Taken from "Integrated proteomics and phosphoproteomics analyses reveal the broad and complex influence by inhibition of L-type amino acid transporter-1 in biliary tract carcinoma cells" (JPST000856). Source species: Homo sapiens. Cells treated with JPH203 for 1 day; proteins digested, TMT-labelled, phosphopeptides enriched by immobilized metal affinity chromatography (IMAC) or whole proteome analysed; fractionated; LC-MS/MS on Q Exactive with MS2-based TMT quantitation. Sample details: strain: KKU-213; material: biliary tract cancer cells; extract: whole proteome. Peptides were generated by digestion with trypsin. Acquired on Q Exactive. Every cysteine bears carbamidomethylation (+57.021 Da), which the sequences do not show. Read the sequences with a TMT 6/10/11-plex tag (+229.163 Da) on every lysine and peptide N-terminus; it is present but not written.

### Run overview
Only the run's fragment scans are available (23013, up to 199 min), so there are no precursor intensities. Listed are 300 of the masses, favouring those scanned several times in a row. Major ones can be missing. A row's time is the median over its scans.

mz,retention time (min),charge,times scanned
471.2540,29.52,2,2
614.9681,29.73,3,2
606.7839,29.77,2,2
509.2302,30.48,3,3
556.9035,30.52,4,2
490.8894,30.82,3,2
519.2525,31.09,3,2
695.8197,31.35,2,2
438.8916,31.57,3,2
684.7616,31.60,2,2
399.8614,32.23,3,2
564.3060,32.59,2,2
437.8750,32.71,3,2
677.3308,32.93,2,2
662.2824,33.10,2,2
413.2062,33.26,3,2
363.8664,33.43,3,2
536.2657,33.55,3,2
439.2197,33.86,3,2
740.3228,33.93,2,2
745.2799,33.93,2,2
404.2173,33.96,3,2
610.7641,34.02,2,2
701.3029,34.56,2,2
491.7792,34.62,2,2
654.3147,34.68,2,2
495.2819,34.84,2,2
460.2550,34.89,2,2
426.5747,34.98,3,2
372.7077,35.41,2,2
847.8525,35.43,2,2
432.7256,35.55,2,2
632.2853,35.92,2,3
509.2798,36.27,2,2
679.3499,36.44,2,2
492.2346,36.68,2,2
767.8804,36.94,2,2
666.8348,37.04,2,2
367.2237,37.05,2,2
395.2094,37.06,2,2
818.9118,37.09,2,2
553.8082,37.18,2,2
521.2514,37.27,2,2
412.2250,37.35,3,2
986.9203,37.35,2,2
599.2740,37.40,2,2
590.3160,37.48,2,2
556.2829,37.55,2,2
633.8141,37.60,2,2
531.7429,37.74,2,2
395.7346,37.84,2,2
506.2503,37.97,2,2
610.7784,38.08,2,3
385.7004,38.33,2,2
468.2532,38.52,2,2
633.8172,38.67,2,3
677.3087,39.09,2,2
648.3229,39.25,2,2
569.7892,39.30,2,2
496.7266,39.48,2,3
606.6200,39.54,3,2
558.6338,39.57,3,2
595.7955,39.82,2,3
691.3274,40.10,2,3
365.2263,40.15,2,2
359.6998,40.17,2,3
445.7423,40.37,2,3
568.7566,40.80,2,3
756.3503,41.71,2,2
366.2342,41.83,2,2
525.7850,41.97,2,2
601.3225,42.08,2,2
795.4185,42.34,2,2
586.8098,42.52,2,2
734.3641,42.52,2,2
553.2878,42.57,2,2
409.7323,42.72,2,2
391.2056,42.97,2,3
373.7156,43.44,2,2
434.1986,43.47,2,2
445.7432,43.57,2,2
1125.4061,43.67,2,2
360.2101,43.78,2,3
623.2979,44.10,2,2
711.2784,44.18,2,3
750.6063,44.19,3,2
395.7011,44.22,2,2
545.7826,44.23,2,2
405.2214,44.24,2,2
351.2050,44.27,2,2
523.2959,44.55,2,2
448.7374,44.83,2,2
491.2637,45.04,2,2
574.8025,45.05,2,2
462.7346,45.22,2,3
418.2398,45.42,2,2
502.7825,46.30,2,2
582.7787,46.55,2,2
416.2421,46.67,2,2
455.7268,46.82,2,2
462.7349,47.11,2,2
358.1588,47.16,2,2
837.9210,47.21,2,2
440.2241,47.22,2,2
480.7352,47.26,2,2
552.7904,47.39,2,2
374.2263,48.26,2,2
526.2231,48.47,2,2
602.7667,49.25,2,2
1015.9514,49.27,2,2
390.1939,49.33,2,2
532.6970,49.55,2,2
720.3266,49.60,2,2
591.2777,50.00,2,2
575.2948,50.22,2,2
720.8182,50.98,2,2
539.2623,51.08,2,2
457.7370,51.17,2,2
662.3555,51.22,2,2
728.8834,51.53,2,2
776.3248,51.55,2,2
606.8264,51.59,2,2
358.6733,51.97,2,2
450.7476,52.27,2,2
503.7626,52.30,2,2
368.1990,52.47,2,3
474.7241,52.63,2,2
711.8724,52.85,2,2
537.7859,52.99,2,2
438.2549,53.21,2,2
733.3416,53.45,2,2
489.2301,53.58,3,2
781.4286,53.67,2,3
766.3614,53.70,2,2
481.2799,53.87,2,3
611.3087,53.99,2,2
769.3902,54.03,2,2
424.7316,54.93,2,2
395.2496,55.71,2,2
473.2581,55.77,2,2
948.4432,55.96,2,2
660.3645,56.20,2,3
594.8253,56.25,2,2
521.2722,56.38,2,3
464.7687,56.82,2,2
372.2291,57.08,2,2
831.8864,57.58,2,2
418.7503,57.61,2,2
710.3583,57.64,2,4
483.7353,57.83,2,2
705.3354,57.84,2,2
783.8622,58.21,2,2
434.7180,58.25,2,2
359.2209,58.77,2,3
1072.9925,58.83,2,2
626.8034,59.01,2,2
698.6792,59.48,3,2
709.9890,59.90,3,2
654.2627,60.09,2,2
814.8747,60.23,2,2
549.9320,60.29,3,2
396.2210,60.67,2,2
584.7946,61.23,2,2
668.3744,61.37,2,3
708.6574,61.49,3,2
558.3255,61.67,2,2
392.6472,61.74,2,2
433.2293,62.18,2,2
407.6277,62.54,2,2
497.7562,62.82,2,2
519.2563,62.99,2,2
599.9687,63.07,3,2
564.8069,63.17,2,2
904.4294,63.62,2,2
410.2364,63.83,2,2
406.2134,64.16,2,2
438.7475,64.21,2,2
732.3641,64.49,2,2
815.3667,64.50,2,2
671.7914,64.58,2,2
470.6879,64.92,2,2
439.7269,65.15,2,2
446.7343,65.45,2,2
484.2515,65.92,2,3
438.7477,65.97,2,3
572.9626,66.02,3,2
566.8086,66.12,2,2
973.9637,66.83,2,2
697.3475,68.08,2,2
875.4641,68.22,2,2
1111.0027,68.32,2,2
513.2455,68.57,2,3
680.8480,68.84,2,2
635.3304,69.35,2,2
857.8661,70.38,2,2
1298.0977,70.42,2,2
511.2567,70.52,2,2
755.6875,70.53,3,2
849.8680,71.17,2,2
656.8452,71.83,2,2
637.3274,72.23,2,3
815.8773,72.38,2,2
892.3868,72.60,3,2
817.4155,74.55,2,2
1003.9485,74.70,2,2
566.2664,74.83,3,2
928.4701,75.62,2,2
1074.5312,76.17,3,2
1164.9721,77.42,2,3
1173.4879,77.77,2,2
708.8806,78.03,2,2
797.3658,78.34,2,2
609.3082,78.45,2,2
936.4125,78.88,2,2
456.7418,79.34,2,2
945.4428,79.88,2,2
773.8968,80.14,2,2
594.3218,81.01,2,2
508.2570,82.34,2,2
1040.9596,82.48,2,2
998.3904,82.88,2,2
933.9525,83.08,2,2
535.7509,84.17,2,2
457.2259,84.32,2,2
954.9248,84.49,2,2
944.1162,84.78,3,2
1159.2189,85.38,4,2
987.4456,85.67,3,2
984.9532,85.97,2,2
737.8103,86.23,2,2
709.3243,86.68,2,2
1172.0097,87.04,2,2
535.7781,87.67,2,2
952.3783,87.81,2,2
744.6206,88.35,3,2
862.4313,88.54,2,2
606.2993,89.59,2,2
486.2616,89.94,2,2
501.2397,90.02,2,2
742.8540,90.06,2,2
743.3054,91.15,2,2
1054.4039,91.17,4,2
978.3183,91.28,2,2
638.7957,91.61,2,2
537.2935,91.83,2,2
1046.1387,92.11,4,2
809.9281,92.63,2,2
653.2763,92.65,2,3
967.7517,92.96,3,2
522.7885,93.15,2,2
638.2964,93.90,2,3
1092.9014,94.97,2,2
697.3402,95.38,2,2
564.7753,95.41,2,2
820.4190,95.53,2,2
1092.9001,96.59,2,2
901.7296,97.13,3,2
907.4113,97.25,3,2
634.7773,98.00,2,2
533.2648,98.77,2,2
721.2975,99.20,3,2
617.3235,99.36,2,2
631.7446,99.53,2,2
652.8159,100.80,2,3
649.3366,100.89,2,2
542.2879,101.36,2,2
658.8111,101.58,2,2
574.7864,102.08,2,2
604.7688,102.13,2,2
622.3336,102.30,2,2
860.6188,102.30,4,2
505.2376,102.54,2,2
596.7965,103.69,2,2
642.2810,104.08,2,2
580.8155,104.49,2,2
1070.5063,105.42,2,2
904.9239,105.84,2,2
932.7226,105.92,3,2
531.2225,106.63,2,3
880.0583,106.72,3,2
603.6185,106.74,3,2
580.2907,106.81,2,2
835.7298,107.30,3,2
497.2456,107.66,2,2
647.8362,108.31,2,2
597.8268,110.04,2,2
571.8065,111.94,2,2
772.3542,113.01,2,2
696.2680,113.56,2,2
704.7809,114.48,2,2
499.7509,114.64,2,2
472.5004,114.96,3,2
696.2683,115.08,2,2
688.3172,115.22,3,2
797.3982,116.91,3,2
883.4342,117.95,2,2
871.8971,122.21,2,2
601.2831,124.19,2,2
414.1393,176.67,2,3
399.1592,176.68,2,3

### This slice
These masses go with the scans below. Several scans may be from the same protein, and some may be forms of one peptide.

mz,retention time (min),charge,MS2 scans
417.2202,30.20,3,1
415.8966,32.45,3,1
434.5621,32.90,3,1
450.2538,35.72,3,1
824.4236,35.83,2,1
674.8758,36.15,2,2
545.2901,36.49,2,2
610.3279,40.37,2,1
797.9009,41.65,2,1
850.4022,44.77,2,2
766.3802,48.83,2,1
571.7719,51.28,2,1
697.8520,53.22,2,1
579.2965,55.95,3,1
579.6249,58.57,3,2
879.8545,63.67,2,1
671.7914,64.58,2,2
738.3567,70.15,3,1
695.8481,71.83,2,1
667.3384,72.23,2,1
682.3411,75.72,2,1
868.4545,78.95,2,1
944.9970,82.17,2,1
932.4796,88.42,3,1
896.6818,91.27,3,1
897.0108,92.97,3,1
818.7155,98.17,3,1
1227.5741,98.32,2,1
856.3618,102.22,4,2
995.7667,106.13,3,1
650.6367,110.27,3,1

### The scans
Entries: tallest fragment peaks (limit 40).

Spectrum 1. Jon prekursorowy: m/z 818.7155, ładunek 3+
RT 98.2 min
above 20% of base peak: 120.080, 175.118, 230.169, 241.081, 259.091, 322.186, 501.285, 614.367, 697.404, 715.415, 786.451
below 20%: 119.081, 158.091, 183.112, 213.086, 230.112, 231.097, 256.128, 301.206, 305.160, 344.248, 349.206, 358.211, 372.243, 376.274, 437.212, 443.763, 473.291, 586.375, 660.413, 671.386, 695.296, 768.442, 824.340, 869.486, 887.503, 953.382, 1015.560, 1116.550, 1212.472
Top hit: AAELTATQVEEEEEEEDFR (near certain)
From: WD repeat and HMG-box DNA-binding protein 1 (WDHD1, O75717)
Assignments:
ion	m/z
Imm-F	120.080
y(1)-NH3	158.091
y(1)	175.118
internal-TQ	230.112
whole tag	230.169
internal-EE-CO	231.097
internal-EE-H2O	241.081
internal-EE	259.091
b(1)	301.206
y(2)-NH3	305.160
y(2)	322.186
a(2)	344.248
b(2)	372.243
y(3)	437.212
a(3)	473.291
b(3)	501.285
a(4)	586.375
b(4)	614.367
y(5)	695.296
b(5)-H2O	697.404
b(5)	715.415
b(6)-H2O	768.442
b(6)	786.451
y(6)	824.340
b(7)-H2O	869.486
b(7)	887.503
y(7)	953.382
b(8)	1015.560

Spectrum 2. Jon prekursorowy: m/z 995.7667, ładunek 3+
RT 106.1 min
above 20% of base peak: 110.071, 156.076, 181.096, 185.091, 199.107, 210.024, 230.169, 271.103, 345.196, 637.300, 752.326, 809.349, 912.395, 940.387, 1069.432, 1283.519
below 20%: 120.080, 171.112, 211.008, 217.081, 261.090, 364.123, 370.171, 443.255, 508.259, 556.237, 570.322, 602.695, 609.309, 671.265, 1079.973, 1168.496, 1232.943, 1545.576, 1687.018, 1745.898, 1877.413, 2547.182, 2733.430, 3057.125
Top hit: DYEDGMEVDTTPTVAGQFEDADVDH (near certain)
From: Methylosome subunit pICln (CLNS1A, P54105)
Assignments:
ion	m/z
Imm-H	110.071
Imm-F	120.080
y(1)	156.076
internal-VA	171.112
internal-TP-H2O	181.096
internal-TP	199.107
internal-DT	217.081
whole tag	230.169
internal-ME	261.090
y(2)	271.103
b(1)	345.196
y(3)	370.171
b(2)	508.259
y(5)	556.237
a(3)	609.309
b(3)	637.300
y(6)	671.265
b(4)	752.326
b(5)	809.349
a(6)	912.395
b(6)	940.387
b(7)	1069.432
b(8)	1168.496
b(9)	1283.519

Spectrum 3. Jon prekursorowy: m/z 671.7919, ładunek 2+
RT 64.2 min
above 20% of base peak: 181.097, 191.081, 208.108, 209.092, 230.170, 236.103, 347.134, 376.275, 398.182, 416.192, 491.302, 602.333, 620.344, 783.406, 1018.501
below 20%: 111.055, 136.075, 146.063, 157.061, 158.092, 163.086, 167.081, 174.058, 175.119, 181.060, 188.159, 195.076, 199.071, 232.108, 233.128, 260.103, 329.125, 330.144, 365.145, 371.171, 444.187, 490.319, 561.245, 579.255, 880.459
Top hit: no reliable match

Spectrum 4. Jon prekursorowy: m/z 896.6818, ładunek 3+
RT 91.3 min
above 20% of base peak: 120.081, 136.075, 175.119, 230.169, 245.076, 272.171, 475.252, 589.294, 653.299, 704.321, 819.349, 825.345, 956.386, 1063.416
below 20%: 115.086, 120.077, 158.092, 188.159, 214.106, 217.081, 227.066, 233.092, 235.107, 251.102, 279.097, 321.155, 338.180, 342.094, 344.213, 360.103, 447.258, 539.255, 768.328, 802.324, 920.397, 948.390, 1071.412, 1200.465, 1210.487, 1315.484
Top hit: GGMNDDEDFYDEDMGDGGGGSYR (near certain)
From: Zinc finger CCCH domain-containing protein 4 (ZC3H4, Q9UPT8)
Assignments:
ion	m/z
Imm-F	120.081
Imm-Y	136.075
y(1)-NH3	158.092
y(1)	175.119
internal-DE-CO	217.081
internal-DE-H2O	227.066
whole tag	230.169
internal-SY-H2O	233.092
internal-DE	245.076
internal-SY	251.102
internal-YD	279.097
y(2)-NH3	321.155
y(2)	338.180
internal-DDE-H2O	342.094
b(2)	344.213
internal-DDE	360.103
a(3)	447.258
b(3)	475.252
y(5)	539.255
b(4)	589.294
y(7)	653.299
b(5)	704.321
y(8)	768.328
b(6)-NH3	802.324
b(6)	819.349
y(9)	825.345
a(7)	920.397
b(7)	948.390
y(10)	956.386
b(8)	1063.416
y(11)	1071.412
y(12)	1200.465
b(9)	1210.487
y(13)	1315.484

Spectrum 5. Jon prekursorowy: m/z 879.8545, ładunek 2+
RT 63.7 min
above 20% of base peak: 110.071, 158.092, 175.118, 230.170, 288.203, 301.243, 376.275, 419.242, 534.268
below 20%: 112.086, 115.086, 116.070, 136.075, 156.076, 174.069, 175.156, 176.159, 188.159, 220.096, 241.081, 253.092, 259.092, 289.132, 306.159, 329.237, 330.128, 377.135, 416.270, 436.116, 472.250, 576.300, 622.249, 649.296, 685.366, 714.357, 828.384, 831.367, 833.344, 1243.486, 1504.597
Top hit: VSCHDS(+79.97)DDDIMR (near certain)
From: Nucleolar protein 8 (NOL8, Q76FK4)
Assignments:
ion	m/z
Imm-H	110.071
Imm-R-NH3	112.086
y(1)-NH3	158.092
y(1)	175.118
whole tag	230.170
internal-HD	253.092
y(2)-NH3	289.132
a(1)	301.243
y(2)	306.159
b(1)	329.237
b(2)	416.270
y(3)	419.242
y(4)	534.268
b(3)	576.300
y(5)	649.296
b(5)	828.384
y(7)-H3PO4	833.344

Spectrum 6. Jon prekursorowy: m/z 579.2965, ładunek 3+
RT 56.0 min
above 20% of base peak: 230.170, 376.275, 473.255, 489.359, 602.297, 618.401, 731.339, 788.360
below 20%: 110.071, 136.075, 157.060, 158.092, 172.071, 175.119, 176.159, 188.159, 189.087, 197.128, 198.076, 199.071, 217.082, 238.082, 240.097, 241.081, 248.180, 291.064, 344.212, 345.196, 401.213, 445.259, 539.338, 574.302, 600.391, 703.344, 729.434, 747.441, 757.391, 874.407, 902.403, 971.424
Top hit: NEEEGNSEEIK (near certain)
From: CAAX prenyl protease 1 homolog (ZMPSTE24, O75844)
Assignments:
ion	m/z
internal-GN	172.071
internal-SE-CO	189.087
internal-SE-H2O	199.071
internal-SE	217.082
whole tag	230.170
b(1)	344.212
y(1)	376.275
a(2)	445.259
b(2)	473.255
y(2)	489.359
a(3)	574.302
y(3)-H2O	600.391
b(3)	602.297
y(3)	618.401
a(4)	703.344
y(4)-H2O	729.434
b(4)	731.339
y(4)	747.441
b(5)	788.360
a(6)	874.407
b(6)	902.403
b(7)-H2O	971.424

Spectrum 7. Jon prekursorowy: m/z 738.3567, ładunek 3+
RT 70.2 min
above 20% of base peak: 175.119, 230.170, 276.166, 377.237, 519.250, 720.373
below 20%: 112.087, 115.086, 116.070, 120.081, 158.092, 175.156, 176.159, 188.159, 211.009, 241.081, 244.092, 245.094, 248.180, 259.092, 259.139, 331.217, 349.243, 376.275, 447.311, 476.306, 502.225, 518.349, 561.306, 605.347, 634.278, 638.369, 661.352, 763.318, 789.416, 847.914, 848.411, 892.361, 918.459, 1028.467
Top hit: FVEDEKDEEDNETR (near certain)
From: Leucine-rich repeat-containing protein 1 (LRRC1, Q9BTT6)
Assignments:
ion	m/z
Imm-R-NH3	112.087
Imm-F	120.081
y(1)-NH3	158.092
y(1)	175.119
whole tag	230.170
internal-EE-H2O	241.081
internal-NE	244.092
internal-EE	259.092
y(2)-NH3	259.139
y(2)	276.166
a(1)	349.243
b(1)	377.237
b(2)	476.306
y(4)-NH3	502.225
y(4)	519.250
b(3)	605.347
y(5)	634.278
b(7)++	661.352
b(4)	720.373
y(6)	763.318
b(10)++	847.914
b(10)++ 13C	848.411
y(7)	892.361

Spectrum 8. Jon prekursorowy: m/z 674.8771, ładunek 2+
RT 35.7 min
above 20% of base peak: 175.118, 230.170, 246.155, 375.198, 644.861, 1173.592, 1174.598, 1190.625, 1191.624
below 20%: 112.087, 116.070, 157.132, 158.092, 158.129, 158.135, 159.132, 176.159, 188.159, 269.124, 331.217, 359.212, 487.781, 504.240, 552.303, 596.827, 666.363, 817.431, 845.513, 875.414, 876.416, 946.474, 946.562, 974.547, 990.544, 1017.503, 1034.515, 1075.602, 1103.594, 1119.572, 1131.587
Top hit: EEKEEAR (near certain)
From: Pre-mRNA-processing factor 40 homolog A (PRPF40A, O75400) (or a close relative)
Assignments:
ion	m/z
Imm-R-NH3	112.087
y(1)-NH3	158.092
y(1)	175.118
whole tag	230.170
y(2)	246.155
a(1)	331.217
b(1)	359.212
y(3)	375.198
b(4)++	487.781
y(4)	504.240
b(5)++	552.303
precursor-NH3++	666.363
b(3)	845.513
a(4)	946.562
b(4)	974.547
y(6)	990.544
a(5)	1075.602
b(5)	1103.594

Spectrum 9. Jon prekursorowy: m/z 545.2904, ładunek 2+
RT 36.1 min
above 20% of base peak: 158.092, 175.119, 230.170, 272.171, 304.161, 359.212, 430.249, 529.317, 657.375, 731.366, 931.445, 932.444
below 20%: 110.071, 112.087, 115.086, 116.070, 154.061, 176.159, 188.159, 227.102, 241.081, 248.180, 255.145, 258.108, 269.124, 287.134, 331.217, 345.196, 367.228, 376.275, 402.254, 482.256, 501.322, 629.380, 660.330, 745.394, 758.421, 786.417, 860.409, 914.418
Top hit: EAVQEER (near certain)
From: Retinoic acid receptor RXR-beta (RXRB, P28702) (or a close relative)
Assignments:
ion	m/z
Imm-R-NH3	112.087
y(1)-NH3	158.092
y(1)	175.119
whole tag	230.170
internal-QE	258.108
y(2)-NH3	287.134
y(2)	304.161
a(1)	331.217
b(1)	359.212
a(2)	402.254
b(2)	430.249
a(3)	501.322
b(3)	529.317
a(4)	629.380
b(4)	657.375
y(5)	660.330
y(6)	731.366
a(5)	758.421
b(5)	786.417

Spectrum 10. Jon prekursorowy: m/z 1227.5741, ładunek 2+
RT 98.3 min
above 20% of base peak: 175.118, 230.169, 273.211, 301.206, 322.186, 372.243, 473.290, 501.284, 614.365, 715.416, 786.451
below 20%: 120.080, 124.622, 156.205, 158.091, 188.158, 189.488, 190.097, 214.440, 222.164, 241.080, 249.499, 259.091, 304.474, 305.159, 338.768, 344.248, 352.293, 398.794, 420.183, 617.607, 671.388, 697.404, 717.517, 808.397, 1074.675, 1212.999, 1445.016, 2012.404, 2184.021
Same neutral mass as scan 1, at another charge and at about the same time. The peaks in common include that scan's b(1), b(2), b(3), b(4), b(5), b(6), y(1) and y(2).
Top hit: AAELTATQVEEEEEEEDFR (very likely)
From: WD repeat and HMG-box DNA-binding protein 1 (WDHD1, O75717)
Assignments:
ion	m/z
Imm-F	120.080
y(1)-NH3	158.091
y(1)	175.118
whole tag	230.169
internal-EE-H2O	241.080
internal-EE	259.091
a(1)	273.211
b(1)	301.206
y(2)-NH3	305.159
y(2)	322.186
a(2)	344.248
b(2)	372.243
y(3)-NH3	420.183
a(3)	473.290
b(3)	501.284
b(4)	614.365
b(5)-H2O	697.404
b(5)	715.416
b(6)	786.451

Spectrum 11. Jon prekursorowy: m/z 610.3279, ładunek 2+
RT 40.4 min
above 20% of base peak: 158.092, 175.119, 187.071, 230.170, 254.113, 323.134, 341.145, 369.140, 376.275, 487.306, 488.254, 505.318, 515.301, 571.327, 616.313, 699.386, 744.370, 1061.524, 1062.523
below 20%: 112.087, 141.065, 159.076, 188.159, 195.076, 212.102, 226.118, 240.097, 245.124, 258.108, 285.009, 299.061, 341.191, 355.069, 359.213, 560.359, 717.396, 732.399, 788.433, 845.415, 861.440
Top hit: EEQQTLSR (near certain)
From: E3 ubiquitin-protein ligase TRIM38 (TRIM38, O00635)
Assignments:
ion	m/z
Imm-R-NH3	112.087
y(1)-NH3	158.092
y(1)	175.119
whole tag	230.170
y(2)-NH3	245.124
b(1)	359.213
b(2)	488.254
b(3)	616.313
y(6)	732.399
b(4)	744.370
b(5)	845.415
y(7)	861.440

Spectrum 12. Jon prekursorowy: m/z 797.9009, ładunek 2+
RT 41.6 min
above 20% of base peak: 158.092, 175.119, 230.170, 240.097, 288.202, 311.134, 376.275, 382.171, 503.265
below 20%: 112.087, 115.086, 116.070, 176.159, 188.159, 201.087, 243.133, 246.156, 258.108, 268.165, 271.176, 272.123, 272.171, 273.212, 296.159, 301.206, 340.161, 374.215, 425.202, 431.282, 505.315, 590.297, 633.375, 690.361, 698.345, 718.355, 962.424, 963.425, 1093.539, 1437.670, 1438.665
Top hit: ASDSQEDQEK (near certain)
From: Grainyhead-like protein 2 homolog (GRHL2, Q6ISB3)
Assignments:
ion	m/z
whole tag	230.170
a(1)	273.212
b(1)	301.206
y(1)	376.275
b(3)	503.265
y(2)	505.315
b(4)	590.297
y(3)	633.375
a(5)	690.361
b(5)	718.355
b(7)	962.424

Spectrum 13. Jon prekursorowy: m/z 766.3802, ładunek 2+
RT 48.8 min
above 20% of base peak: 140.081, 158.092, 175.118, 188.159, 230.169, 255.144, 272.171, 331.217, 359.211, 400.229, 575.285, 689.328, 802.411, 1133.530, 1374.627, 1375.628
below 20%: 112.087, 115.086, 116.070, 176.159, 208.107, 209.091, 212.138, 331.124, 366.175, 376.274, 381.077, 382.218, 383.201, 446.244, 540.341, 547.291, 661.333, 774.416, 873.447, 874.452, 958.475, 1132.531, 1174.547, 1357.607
Top hit: ESENLASGDQPR (near certain)
From: tRNA (guanine(26)-N(2))-dimethyltransferase (TRMT1, Q9NXH9)
Assignments:
ion	m/z
Imm-R-NH3	112.087
y(1)-NH3	158.092
y(1)	175.118
whole tag	230.169
y(2)-NH3	255.144
y(2)	272.171
internal-SEN	331.124
a(1)	331.217
b(1)	359.211
y(3)-H2O	382.218
y(3)-NH3	383.201
y(3)	400.229
b(2)	446.244
a(3)	547.291
b(3)	575.285
a(4)	661.333
b(4)	689.328
a(5)	774.416
b(5)	802.411
b(6)	873.447
b(6) 13C	874.452
b(9)	1132.531

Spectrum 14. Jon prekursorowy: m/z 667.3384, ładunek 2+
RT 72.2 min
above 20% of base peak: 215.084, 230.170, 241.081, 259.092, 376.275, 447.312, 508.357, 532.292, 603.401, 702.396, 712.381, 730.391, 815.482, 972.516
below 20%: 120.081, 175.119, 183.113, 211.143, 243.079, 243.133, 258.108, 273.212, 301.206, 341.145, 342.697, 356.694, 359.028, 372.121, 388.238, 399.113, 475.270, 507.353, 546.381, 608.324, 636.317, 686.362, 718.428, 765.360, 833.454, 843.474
Top hit: ASSGPTIEEVD (near certain)
From: Heat shock cognate 71 kDa protein (HSPA8, P11142)
Assignments:
ion	m/z
whole tag	230.170
a(1)	273.212
b(1)	301.206
b(2)	388.238
b(3)	475.270
b(4)	532.292
a(6)	702.396
b(6)-H2O	712.381
b(6)	730.391
a(7)	815.482
b(7)	843.474
b(8)	972.516

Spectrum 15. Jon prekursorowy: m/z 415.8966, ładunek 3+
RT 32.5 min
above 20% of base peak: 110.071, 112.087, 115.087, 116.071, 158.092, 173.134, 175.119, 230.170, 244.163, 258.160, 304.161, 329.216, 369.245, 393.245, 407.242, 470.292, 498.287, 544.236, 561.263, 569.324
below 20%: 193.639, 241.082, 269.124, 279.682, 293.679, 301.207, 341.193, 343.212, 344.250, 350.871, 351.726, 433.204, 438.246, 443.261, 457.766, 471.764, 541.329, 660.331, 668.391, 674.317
Relative to scan 9, the neutral mass is about 156.10 Da heavier. Shared peaks include scan 9's y(1), y(2) and y(5).
Top hit: REAVQEER (near certain)
From: Retinoic acid receptor RXR-beta (RXRB, P28702) (or a close relative)
Assignments:
ion	m/z
Imm-R-NH3	112.087
y(1)-NH3	158.092
y(1)	175.119
b(1)++	193.639
whole tag	230.170
b(2)++	258.160
b(3)++	293.679
y(2)	304.161
b(4)++	343.212
b(5)++	407.242
y(3)	433.204
b(6)++	471.764
b(2)-NH3	498.287
y(4)-NH3	544.236
y(4)	561.263
b(3)-NH3	569.324
y(5)	660.331
b(4)-NH3	668.391

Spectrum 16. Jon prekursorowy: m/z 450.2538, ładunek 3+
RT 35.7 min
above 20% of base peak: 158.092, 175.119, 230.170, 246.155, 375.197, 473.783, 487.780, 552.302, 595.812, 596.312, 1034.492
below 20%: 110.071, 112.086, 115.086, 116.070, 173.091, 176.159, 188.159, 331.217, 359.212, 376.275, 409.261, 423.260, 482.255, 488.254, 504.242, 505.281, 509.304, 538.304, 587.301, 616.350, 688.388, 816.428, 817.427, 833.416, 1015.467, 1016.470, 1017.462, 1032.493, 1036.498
The same neutral mass as scan 8, at another charge and at about the same time. Recurring here: scan 8's b(1), b(4)++, b(5)++, y(1), y(2), y(3) and y(4).
Top hit: EEKEEAR (near certain)
From: Pre-mRNA-processing factor 40 homolog A (PRPF40A, O75400) (or a close relative)
Assignments:
ion	m/z
Imm-R-NH3	112.086
y(1)-NH3	158.092
y(1)	175.119
whole tag	230.170
y(2)	246.155
a(1)	331.217
b(1)	359.212
y(3)	375.197
b(3)++	423.260
b(4)++	487.780
b(2)	488.254
y(4)	504.242
b(5)++	552.302
internal-EKE	616.350

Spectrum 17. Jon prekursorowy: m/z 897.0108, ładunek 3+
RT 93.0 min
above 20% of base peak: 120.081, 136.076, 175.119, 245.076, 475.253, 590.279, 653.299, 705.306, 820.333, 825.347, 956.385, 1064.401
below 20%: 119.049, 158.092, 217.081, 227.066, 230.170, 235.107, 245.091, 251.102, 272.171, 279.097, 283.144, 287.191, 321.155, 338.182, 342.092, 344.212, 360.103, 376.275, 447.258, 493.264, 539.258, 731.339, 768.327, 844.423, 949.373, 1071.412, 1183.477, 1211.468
Compared with scan 4, the neutral mass is about 0.99 Da heavier. Recurring here: scan 4's y(1), y(2), y(5), y(7), y(8), y(9), y(10) and y(11). Moved by the same mass: scan 4's b(4) to 590.279, b(5) to 705.306, b(6) to 820.333, b(7) to 949.373, b(8) to 1064.401.
Top hit: GGMN(+0.98)DDEDFYDEDMGDGGGGSYR (near certain)
From: Zinc finger CCCH domain-containing protein 4 (ZC3H4, Q9UPT8)
Assignments:
ion	m/z
Imm-F	120.081
Imm-Y	136.076
y(1)-NH3	158.092
y(1)	175.119
internal-DE-CO	217.081
internal-DE-H2O	227.066
whole tag	230.170
internal-DE	245.076
internal-SY	251.102
internal-YD	279.097
b(1)	287.191
y(2)-NH3	321.155
y(2)	338.182
internal-DDE-H2O	342.092
b(2)	344.212
internal-DDE	360.103
a(3)	447.258
b(3)	475.253
y(5)	539.258
b(4)	590.279
y(7)	653.299
b(5)	705.306
y(8)	768.327
b(6)	820.333
y(9)	825.347
b(7)	949.373
y(10)	956.385
b(8)	1064.401
y(11)	1071.412
a(9)	1183.477
b(9)	1211.468

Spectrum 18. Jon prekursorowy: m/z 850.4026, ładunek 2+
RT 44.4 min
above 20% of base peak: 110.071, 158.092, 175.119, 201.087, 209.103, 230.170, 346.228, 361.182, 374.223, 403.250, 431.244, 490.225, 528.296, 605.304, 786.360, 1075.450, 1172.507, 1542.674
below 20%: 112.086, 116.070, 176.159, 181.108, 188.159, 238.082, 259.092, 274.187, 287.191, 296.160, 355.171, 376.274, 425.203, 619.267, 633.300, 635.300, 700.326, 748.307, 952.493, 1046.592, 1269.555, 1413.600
Top hit: GSGPPPTEEEEGER (near certain)
From: Zinc finger CCCH domain-containing protein 4 (ZC3H4, Q9UPT8)
Assignments:
ion	m/z
Imm-R-NH3	112.086
y(1)-NH3	158.092
y(1)	175.119
whole tag	230.170
internal-EE	259.092
b(1)	287.191
internal-PPT	296.160
a(2)	346.228
y(3)	361.182
b(2)	374.223
a(3)	403.250
internal-PPTE	425.203
b(3)	431.244
y(4)	490.225
b(4)	528.296
y(5)	619.267
y(6)	748.307
b(8)	952.493
y(9)	1075.450
y(10)	1172.507
y(11)	1269.555
y(13)	1413.600

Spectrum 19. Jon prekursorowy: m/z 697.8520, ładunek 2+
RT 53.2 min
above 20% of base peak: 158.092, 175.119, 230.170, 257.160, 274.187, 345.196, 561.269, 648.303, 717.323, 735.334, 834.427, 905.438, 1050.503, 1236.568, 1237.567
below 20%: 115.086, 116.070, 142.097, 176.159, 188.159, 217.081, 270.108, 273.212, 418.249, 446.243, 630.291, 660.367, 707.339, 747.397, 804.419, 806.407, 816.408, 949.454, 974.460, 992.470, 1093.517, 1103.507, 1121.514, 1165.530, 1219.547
Top hit: DTDSSVASEVR (near certain)
From: Lipolysis-stimulated lipoprotein receptor (LSR, Q86X29)
Assignments:
ion	m/z
y(1)-NH3	158.092
y(1)	175.119
internal-TD	217.081
whole tag	230.170
y(2)-NH3	257.160
y(2)	274.187
b(1)	345.196
a(2)	418.249
b(2)	446.243
b(3)	561.269
b(4)-H2O	630.291
b(4)	648.303
y(6)	660.367
a(5)	707.339
b(5)-H2O	717.323
b(5)	735.334
y(7)	747.397
y(8)	834.427
b(7)	905.438
y(9)	949.454
b(8)-H2O	974.460
b(8)	992.470
y(10)	1050.503
a(9)	1093.517
b(9)-H2O	1103.507
b(9)	1121.514

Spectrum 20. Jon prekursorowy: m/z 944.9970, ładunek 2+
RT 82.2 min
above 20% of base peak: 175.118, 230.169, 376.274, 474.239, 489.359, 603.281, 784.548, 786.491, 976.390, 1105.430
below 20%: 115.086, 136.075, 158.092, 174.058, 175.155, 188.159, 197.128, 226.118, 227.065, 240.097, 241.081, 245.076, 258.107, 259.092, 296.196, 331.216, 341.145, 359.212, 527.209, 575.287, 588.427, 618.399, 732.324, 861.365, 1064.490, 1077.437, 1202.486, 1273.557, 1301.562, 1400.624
Top hit: EDEEEDEPVVIK (near certain)
From: Targeting protein for Xklp2 (TPX2, Q9ULW0)
Assignments:
ion	m/z
internal-PV	197.128
internal-DE-H2O	227.065
whole tag	230.169
internal-EE-H2O	241.081
internal-DE	245.076
internal-EE	259.092
internal-PVV	296.196
a(1)	331.216
b(1)	359.212
y(1)	376.274
b(2)	474.239
y(2)	489.359
a(3)	575.287
y(3)	588.427
b(3)	603.281
b(4)	732.324
y(5)	784.548
b(5)	861.365
b(6)	976.390
a(7)	1077.437
b(7)	1105.430
b(8)	1202.486
a(9)	1273.557
b(9)	1301.562
b(10)	1400.624

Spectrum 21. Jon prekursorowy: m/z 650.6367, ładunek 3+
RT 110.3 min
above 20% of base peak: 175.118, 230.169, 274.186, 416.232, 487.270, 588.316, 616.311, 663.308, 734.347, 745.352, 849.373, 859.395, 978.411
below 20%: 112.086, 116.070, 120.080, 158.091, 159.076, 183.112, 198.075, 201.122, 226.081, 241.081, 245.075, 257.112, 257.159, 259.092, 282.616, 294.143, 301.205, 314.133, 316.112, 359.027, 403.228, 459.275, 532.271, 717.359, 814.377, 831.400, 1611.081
Top hit: ADAEENLEDAMEEVR (near certain)
From: G-protein coupled receptor-associated protein LMBRD2 (LMBRD2, Q68DH5)
Assignments:
ion	m/z
Imm-R-NH3	112.086
y(1)-NH3	158.091
y(1)	175.118
whole tag	230.169
internal-EE-H2O	241.081
internal-ED	245.075
y(2)-NH3	257.159
internal-EE	259.092
y(2)	274.186
b(1)	301.205
internal-DAE	316.112
y(3)	403.228
b(2)	416.232
a(3)	459.275
b(3)	487.270
y(4)	532.271
a(4)	588.316
b(4)	616.311
y(5)	663.308
a(5)	717.359
y(6)	734.347
b(5)	745.352
a(6)	831.400
y(7)	849.373
b(6)	859.395
y(8)	978.411

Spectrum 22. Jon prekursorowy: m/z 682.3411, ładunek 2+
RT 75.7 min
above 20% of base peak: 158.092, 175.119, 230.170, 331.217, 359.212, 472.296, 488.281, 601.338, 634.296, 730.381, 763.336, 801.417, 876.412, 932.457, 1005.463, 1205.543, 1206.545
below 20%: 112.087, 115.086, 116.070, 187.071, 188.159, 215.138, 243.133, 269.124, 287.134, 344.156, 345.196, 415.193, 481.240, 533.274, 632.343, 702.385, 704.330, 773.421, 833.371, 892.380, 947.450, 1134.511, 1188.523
Top hit: ELEEAMAGER (near certain)
From: Lamin-B2 (LMNB2, Q03252)
Assignments:
ion	m/z
Imm-R-NH3	112.087
y(1)-NH3	158.092
y(1)	175.119
internal-GE	187.071
internal-LE-CO	215.138
whole tag	230.170
internal-LE	243.133
y(2)-NH3	287.134
a(1)	331.217
y(3)-NH3	344.156
b(1)	359.212
y(4)-NH3	415.193
b(2)	472.296
b(3)	601.338
y(6)	634.296
a(4)	702.385
b(4)	730.381
y(7)	763.336
a(5)	773.421
b(5)	801.417
y(8)	892.380
b(6)	932.457
y(9)	1005.463

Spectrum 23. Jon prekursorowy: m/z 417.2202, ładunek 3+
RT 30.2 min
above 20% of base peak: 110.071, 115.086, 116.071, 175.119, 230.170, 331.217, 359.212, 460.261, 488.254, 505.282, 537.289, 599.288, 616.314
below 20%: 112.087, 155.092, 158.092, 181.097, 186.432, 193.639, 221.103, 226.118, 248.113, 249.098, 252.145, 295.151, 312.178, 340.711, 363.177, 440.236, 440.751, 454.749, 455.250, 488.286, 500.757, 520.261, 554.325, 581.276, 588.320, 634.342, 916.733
Top hit: EEQPPQHR (near certain)
From: Integral membrane protein 2C (ITM2C, Q9NQX7)
Assignments:
ion	m/z
Imm-H	110.071
Imm-R-NH3	112.087
y(1)-NH3	158.092
y(1)	175.119
internal-QP	226.118
whole tag	230.170
y(2)-NH3	295.151
y(2)	312.178
a(1)	331.217
b(1)	359.212
internal-PQH	363.177
y(3)	440.236
a(2)	460.261
b(2)	488.254
y(4)-NH3	520.261
y(4)	537.289
a(3)	588.320
b(3)-NH3	599.288
b(3)	616.314
y(5)	634.342

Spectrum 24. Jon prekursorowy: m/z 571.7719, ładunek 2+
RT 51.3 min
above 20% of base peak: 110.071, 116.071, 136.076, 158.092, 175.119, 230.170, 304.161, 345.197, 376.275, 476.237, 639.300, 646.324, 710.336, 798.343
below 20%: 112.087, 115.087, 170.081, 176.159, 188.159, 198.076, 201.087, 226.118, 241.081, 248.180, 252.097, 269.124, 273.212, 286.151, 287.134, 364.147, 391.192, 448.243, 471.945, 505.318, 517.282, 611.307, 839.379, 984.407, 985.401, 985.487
Top hit: DMYAEER (near certain)
From: Dehydrodolichyl diphosphate synthase complex subunit DHDDS (DHDDS, Q86SQ9)
Assignments:
ion	m/z
Imm-R-NH3	112.087
Imm-Y	136.076
y(1)-NH3	158.092
y(1)	175.119
internal-AE	201.087
whole tag	230.170
y(2)-H2O	286.151
y(2)-NH3	287.134
y(2)	304.161
b(1)	345.197
internal-YAE	364.147
a(2)	448.243
b(2)	476.237
a(3)	611.307
b(3)	639.300
b(4)	710.336
y(6)	798.343
b(5)	839.379

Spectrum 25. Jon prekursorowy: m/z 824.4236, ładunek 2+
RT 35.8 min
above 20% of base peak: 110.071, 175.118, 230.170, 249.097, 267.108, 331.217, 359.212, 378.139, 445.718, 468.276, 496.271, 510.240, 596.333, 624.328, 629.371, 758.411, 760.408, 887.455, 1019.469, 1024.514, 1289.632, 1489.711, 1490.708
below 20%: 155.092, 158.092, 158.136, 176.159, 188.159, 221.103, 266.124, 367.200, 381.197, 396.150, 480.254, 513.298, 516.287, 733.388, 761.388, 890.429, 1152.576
Top hit: EHQHEEIQNVR (near certain)
From: Atlastin-3 (ATL3, Q6DD88)
Assignments:
ion	m/z
Imm-H	110.071
y(1)-NH3	158.092
y(1)	175.118
whole tag	230.170
internal-HE-H2O	249.097
internal-HQ	266.124
internal-HE	267.108
a(1)	331.217
b(1)	359.212
internal-HEE-H2O	378.139
internal-HEE	396.150
b(5)++	445.718
a(2)	468.276
b(2)	496.271
b(6)++	510.240
y(4)	516.287
a(3)	596.333
b(3)	624.328
y(5)	629.371
a(4)	733.388
y(6)	758.411
b(4)	761.388
y(7)	887.455
b(5)	890.429
b(6)	1019.469
y(8)	1024.514
y(9)	1152.576
y(10)	1289.632

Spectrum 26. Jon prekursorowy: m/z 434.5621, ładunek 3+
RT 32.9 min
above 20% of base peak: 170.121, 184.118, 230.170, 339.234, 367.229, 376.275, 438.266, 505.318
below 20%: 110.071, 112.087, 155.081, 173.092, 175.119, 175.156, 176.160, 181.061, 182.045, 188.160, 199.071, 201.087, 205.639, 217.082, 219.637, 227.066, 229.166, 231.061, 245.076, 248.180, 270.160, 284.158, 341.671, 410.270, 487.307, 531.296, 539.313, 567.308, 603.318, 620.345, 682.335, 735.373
Top hit: HAEDN(+0.98)EK (near certain)
From: Nucleolar protein 8 (NOL8, Q76FK4)
Assignments:
ion	m/z
Imm-H	110.071
internal-AE-CO	173.092
b(1)++	184.118
internal-AE	201.087
internal-ED-CO	217.082
b(2)++	219.637
internal-ED-H2O	227.066
whole tag	230.170
internal-DN(+0.98)	231.061
internal-ED	245.076
b(3)++	284.158
a(1)	339.234
b(4)++	341.671
b(1)	367.229
y(1)	376.275
a(2)	410.270
b(2)	438.266
y(2)-H2O	487.307
y(2)	505.318
a(3)	539.313
b(3)	567.308
y(3)-NH3	603.318
y(3)	620.345
b(4)	682.335
y(4)	735.373

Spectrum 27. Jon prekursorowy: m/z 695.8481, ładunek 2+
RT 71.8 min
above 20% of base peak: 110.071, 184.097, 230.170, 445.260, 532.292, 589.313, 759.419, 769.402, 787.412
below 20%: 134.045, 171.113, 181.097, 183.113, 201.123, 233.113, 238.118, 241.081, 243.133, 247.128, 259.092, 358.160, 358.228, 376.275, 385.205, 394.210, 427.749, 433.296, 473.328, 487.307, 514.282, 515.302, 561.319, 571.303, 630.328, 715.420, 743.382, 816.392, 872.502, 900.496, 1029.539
Relative to scan 14, this peptide measures about 57.02 Da heavier. Moved by the same mass: that scan's b(1) to 358.228 (b(2) here), b(2) to 445.260 (b(3) here), b(3) to 532.292 (b(4) here), b(4) to 589.313 (b(5) here), b(6) to 787.412 (b(7) here).
Top hit: GASSGPTIEEVD (near certain)
From: Heat shock cognate 71 kDa protein (HSPA8, P11142)
Assignments:
ion	m/z
y(1)	134.045
whole tag	230.170
y(2)	233.113
internal-EE-H2O	241.081
internal-IE	243.133
internal-EE	259.092
internal-EEV	358.160
b(2)	358.228
b(3)	445.260
b(4)-H2O	514.282
b(4)	532.292
a(5)	561.319
b(5)-H2O	571.303
b(5)	589.313
a(7)	759.419
b(7)-H2O	769.402
b(7)	787.412
a(8)	872.502
b(8)	900.496
b(9)	1029.539

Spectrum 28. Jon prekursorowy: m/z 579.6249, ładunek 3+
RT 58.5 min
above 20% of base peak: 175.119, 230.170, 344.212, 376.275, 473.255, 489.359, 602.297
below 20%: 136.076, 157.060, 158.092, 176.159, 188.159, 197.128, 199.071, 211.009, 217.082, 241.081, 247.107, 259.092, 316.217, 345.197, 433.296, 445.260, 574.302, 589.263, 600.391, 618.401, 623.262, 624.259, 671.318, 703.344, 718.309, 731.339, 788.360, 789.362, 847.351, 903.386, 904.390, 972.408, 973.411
Against scan 6, this peptide measures about 0.99 Da heavier. The peaks in common include scan 6's b(1), b(2), b(3), b(4), b(5), y(1), y(2) and y(3). Moved by the same mass: scan 6's b(6) to 903.386.
Top hit: NEEEGN(+0.98)SEEIK (near certain)
From: CAAX prenyl protease 1 homolog (ZMPSTE24, O75844)
Assignments:
ion	m/z
internal-SE-H2O	199.071
internal-SE	217.082
whole tag	230.170
internal-EE-H2O	241.081
internal-EE	259.092
a(1)	316.217
b(1)	344.212
y(1)	376.275
a(2)	445.260
b(2)	473.255
y(2)	489.359
a(3)	574.302
y(3)-H2O	600.391
b(3)	602.297
y(3)	618.401
a(4)	703.344
b(4)	731.339
b(5)	788.360
b(6)	903.386
b(7)-H2O	972.408
b(7)-H2O 13C	973.411

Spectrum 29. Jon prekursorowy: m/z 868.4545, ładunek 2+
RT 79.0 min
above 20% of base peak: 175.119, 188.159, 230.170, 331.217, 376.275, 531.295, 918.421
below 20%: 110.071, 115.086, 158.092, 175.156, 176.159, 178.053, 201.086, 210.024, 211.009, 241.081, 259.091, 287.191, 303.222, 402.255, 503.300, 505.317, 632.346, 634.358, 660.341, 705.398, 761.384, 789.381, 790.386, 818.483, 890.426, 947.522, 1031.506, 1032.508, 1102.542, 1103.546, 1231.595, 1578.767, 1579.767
Top hit: TAEEEELAEEK (near certain)
From: Nucleolar protein 8 (NOL8, Q76FK4)
Assignments:
ion	m/z
internal-AE	201.086
whole tag	230.170
internal-EE-H2O	241.081
internal-EE	259.091
a(1)	303.222
b(1)	331.217
y(1)	376.275
b(2)	402.255
a(3)	503.300
y(2)	505.317
b(3)	531.295
a(4)	632.346
y(3)	634.358
b(4)	660.341
y(4)	705.398
a(5)	761.384
b(5)	789.381
y(5)	818.483
a(6)	890.426
b(6)	918.421
y(6)	947.522
b(7)	1031.506
b(8)	1102.542
b(8) 13C	1103.546
b(9)	1231.595

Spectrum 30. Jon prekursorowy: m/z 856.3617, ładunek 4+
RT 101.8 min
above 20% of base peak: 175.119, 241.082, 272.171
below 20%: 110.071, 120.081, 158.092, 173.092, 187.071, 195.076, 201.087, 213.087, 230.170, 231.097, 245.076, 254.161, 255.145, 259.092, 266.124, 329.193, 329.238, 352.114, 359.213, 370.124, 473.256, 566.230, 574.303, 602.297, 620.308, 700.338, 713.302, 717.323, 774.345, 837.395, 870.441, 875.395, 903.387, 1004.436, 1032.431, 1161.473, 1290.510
Top hit: ENEN(+0.98)GEEEEEEAEFGEEDLFHQQGDPR (near certain)
From: Lamin-B2 (LMNB2, Q03252)
Assignments:
ion	m/z
Imm-H	110.071
Imm-F	120.081
y(1)-NH3	158.092
internal-EA-CO	173.092
y(1)	175.119
internal-GE	187.071
internal-EA	201.087
internal-DP	213.087
whole tag	230.170
internal-EE-CO	231.097
internal-EE-H2O	241.082
internal-EN(+0.98)	245.076
y(2)-H2O	254.161
y(2)-NH3	255.145
internal-EE	259.092
internal-HQ	266.124
y(2)	272.171
b(1)	359.213
b(2)	473.256
a(3)	574.303
b(3)	602.297
y(6)	700.338
b(4)	717.323
b(5)	774.345
y(7)	837.395
a(6)	875.395
b(6)	903.387
a(7)	1004.436
b(7)	1032.431
b(8)	1161.473
b(9)	1290.510

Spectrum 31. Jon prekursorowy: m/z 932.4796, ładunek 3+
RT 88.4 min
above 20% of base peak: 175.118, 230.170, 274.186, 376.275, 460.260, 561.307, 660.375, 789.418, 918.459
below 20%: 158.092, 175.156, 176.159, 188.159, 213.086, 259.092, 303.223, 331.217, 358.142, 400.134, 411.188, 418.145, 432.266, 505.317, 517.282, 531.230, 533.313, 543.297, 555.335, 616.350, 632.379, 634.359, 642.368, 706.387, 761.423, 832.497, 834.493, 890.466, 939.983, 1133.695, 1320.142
Top hit: TETVEEPMEEEEAAKEEK (near certain)
From: Endoplasmin (HSP90B1, P14625)
Assignments:
ion	m/z
whole tag	230.170
internal-EE	259.092
a(1)	303.223
b(1)	331.217
internal-EPM	358.142
y(1)	376.275
a(2)	432.266
b(2)	460.260
y(2)	505.317
a(3)	533.313
b(3)-H2O	543.297
b(3)	561.307
y(3)-H2O	616.350
a(4)	632.379
y(3)	634.359
b(4)-H2O	642.368
b(4)	660.375
a(5)	761.423
b(5)	789.418
a(6)	890.466
b(6)	918.459
y(6)	1133.695

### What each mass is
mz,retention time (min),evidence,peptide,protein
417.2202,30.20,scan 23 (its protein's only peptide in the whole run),EEQPPQHR,ITM2C (rests on one peptide)
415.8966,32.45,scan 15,REAVQEER,RXRB (or a close relative)
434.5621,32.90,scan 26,HAEDN(+0.98)EK,NOL8
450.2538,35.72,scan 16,EEKEEAR,PRPF40A (or a close relative)
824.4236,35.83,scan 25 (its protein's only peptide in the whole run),EHQHEEIQNVR,ATL3 (rests on one peptide)
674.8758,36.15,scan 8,EEKEEAR,PRPF40A (or a close relative)
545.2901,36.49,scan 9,EAVQEER,RXRB (or a close relative)
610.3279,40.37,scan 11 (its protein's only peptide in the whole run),EEQQTLSR,TRIM38 (rests on one peptide)
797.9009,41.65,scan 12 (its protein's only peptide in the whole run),ASDSQEDQEK,GRHL2 (rests on one peptide)
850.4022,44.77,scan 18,GSGPPPTEEEEGER,ZC3H4
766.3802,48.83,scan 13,ESENLASGDQPR,TRMT1
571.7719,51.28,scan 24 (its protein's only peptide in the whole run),DMYAEER,DHDDS (rests on one peptide)
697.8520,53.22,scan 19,DTDSSVASEVR,LSR
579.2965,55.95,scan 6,NEEEGNSEEIK,ZMPSTE24
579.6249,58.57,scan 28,NEEEGN(+0.98)SEEIK,ZMPSTE24
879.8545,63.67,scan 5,VSCHDS(+79.97)DDDIMR,NOL8
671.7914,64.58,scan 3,unknown,-
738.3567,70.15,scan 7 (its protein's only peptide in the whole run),FVEDEKDEEDNETR,LRRC1 (rests on one peptide)
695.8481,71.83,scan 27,GASSGPTIEEVD,HSPA8
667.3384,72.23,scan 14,ASSGPTIEEVD,HSPA8
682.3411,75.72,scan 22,ELEEAMAGER,LMNB2
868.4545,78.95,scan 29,TAEEEELAEEK,NOL8
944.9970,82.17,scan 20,EDEEEDEPVVIK,TPX2
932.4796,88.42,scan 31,TETVEEPMEEEEAAKEEK,HSP90B1
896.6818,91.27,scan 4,GGMNDDEDFYDEDMGDGGGGSYR,ZC3H4
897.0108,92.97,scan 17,GGMN(+0.98)DDEDFYDEDMGDGGGGSYR,ZC3H4
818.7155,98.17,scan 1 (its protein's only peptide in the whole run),AAELTATQVEEEEEEEDFR,WDHD1 (rests on one peptide)
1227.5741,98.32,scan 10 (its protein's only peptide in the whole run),AAELTATQVEEEEEEEDFR,WDHD1 (rests on one peptide)
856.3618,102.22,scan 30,ENEN(+0.98)GEEEEEEAEFGEEDLFHQQGDPR,LMNB2
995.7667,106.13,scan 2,DYEDGMEVDTTPTVAGQFEDADVDH,CLNS1A
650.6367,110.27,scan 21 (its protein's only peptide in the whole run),ADAEENLEDAMEEVR,LMBRD2 (rests on one peptide)

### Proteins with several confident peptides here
- Scans 4, 17 and 18: 2 peptides of Zinc finger CCCH domain-containing protein 4 (ZC3H4, Q9UPT8). These scans cover residues 355-377 and 917-930 of its 1303 residues.
- Scans 5, 26 and 29: 3 peptides of Nucleolar protein 8 (NOL8, Q76FK4). These scans cover residues 360-371, 754-760 and 902-912 of its 1167 residues.
- Scans 9 and 15: 2 peptides of Retinoic acid receptor RXR-beta (RXRB, P28702). These scans cover residues 272-279 of its 533 residues. Each could also come from a close relative.
- Scans 14 and 27: 2 peptides of Heat shock cognate 71 kDa protein (HSPA8, P11142). These scans cover residues 635-646 of its 646 residues.
- Scans 22 and 30: 2 peptides of Lamin-B2 (LMNB2, Q03252). These scans cover residues 337-346 and 585-611 of its 620 residues.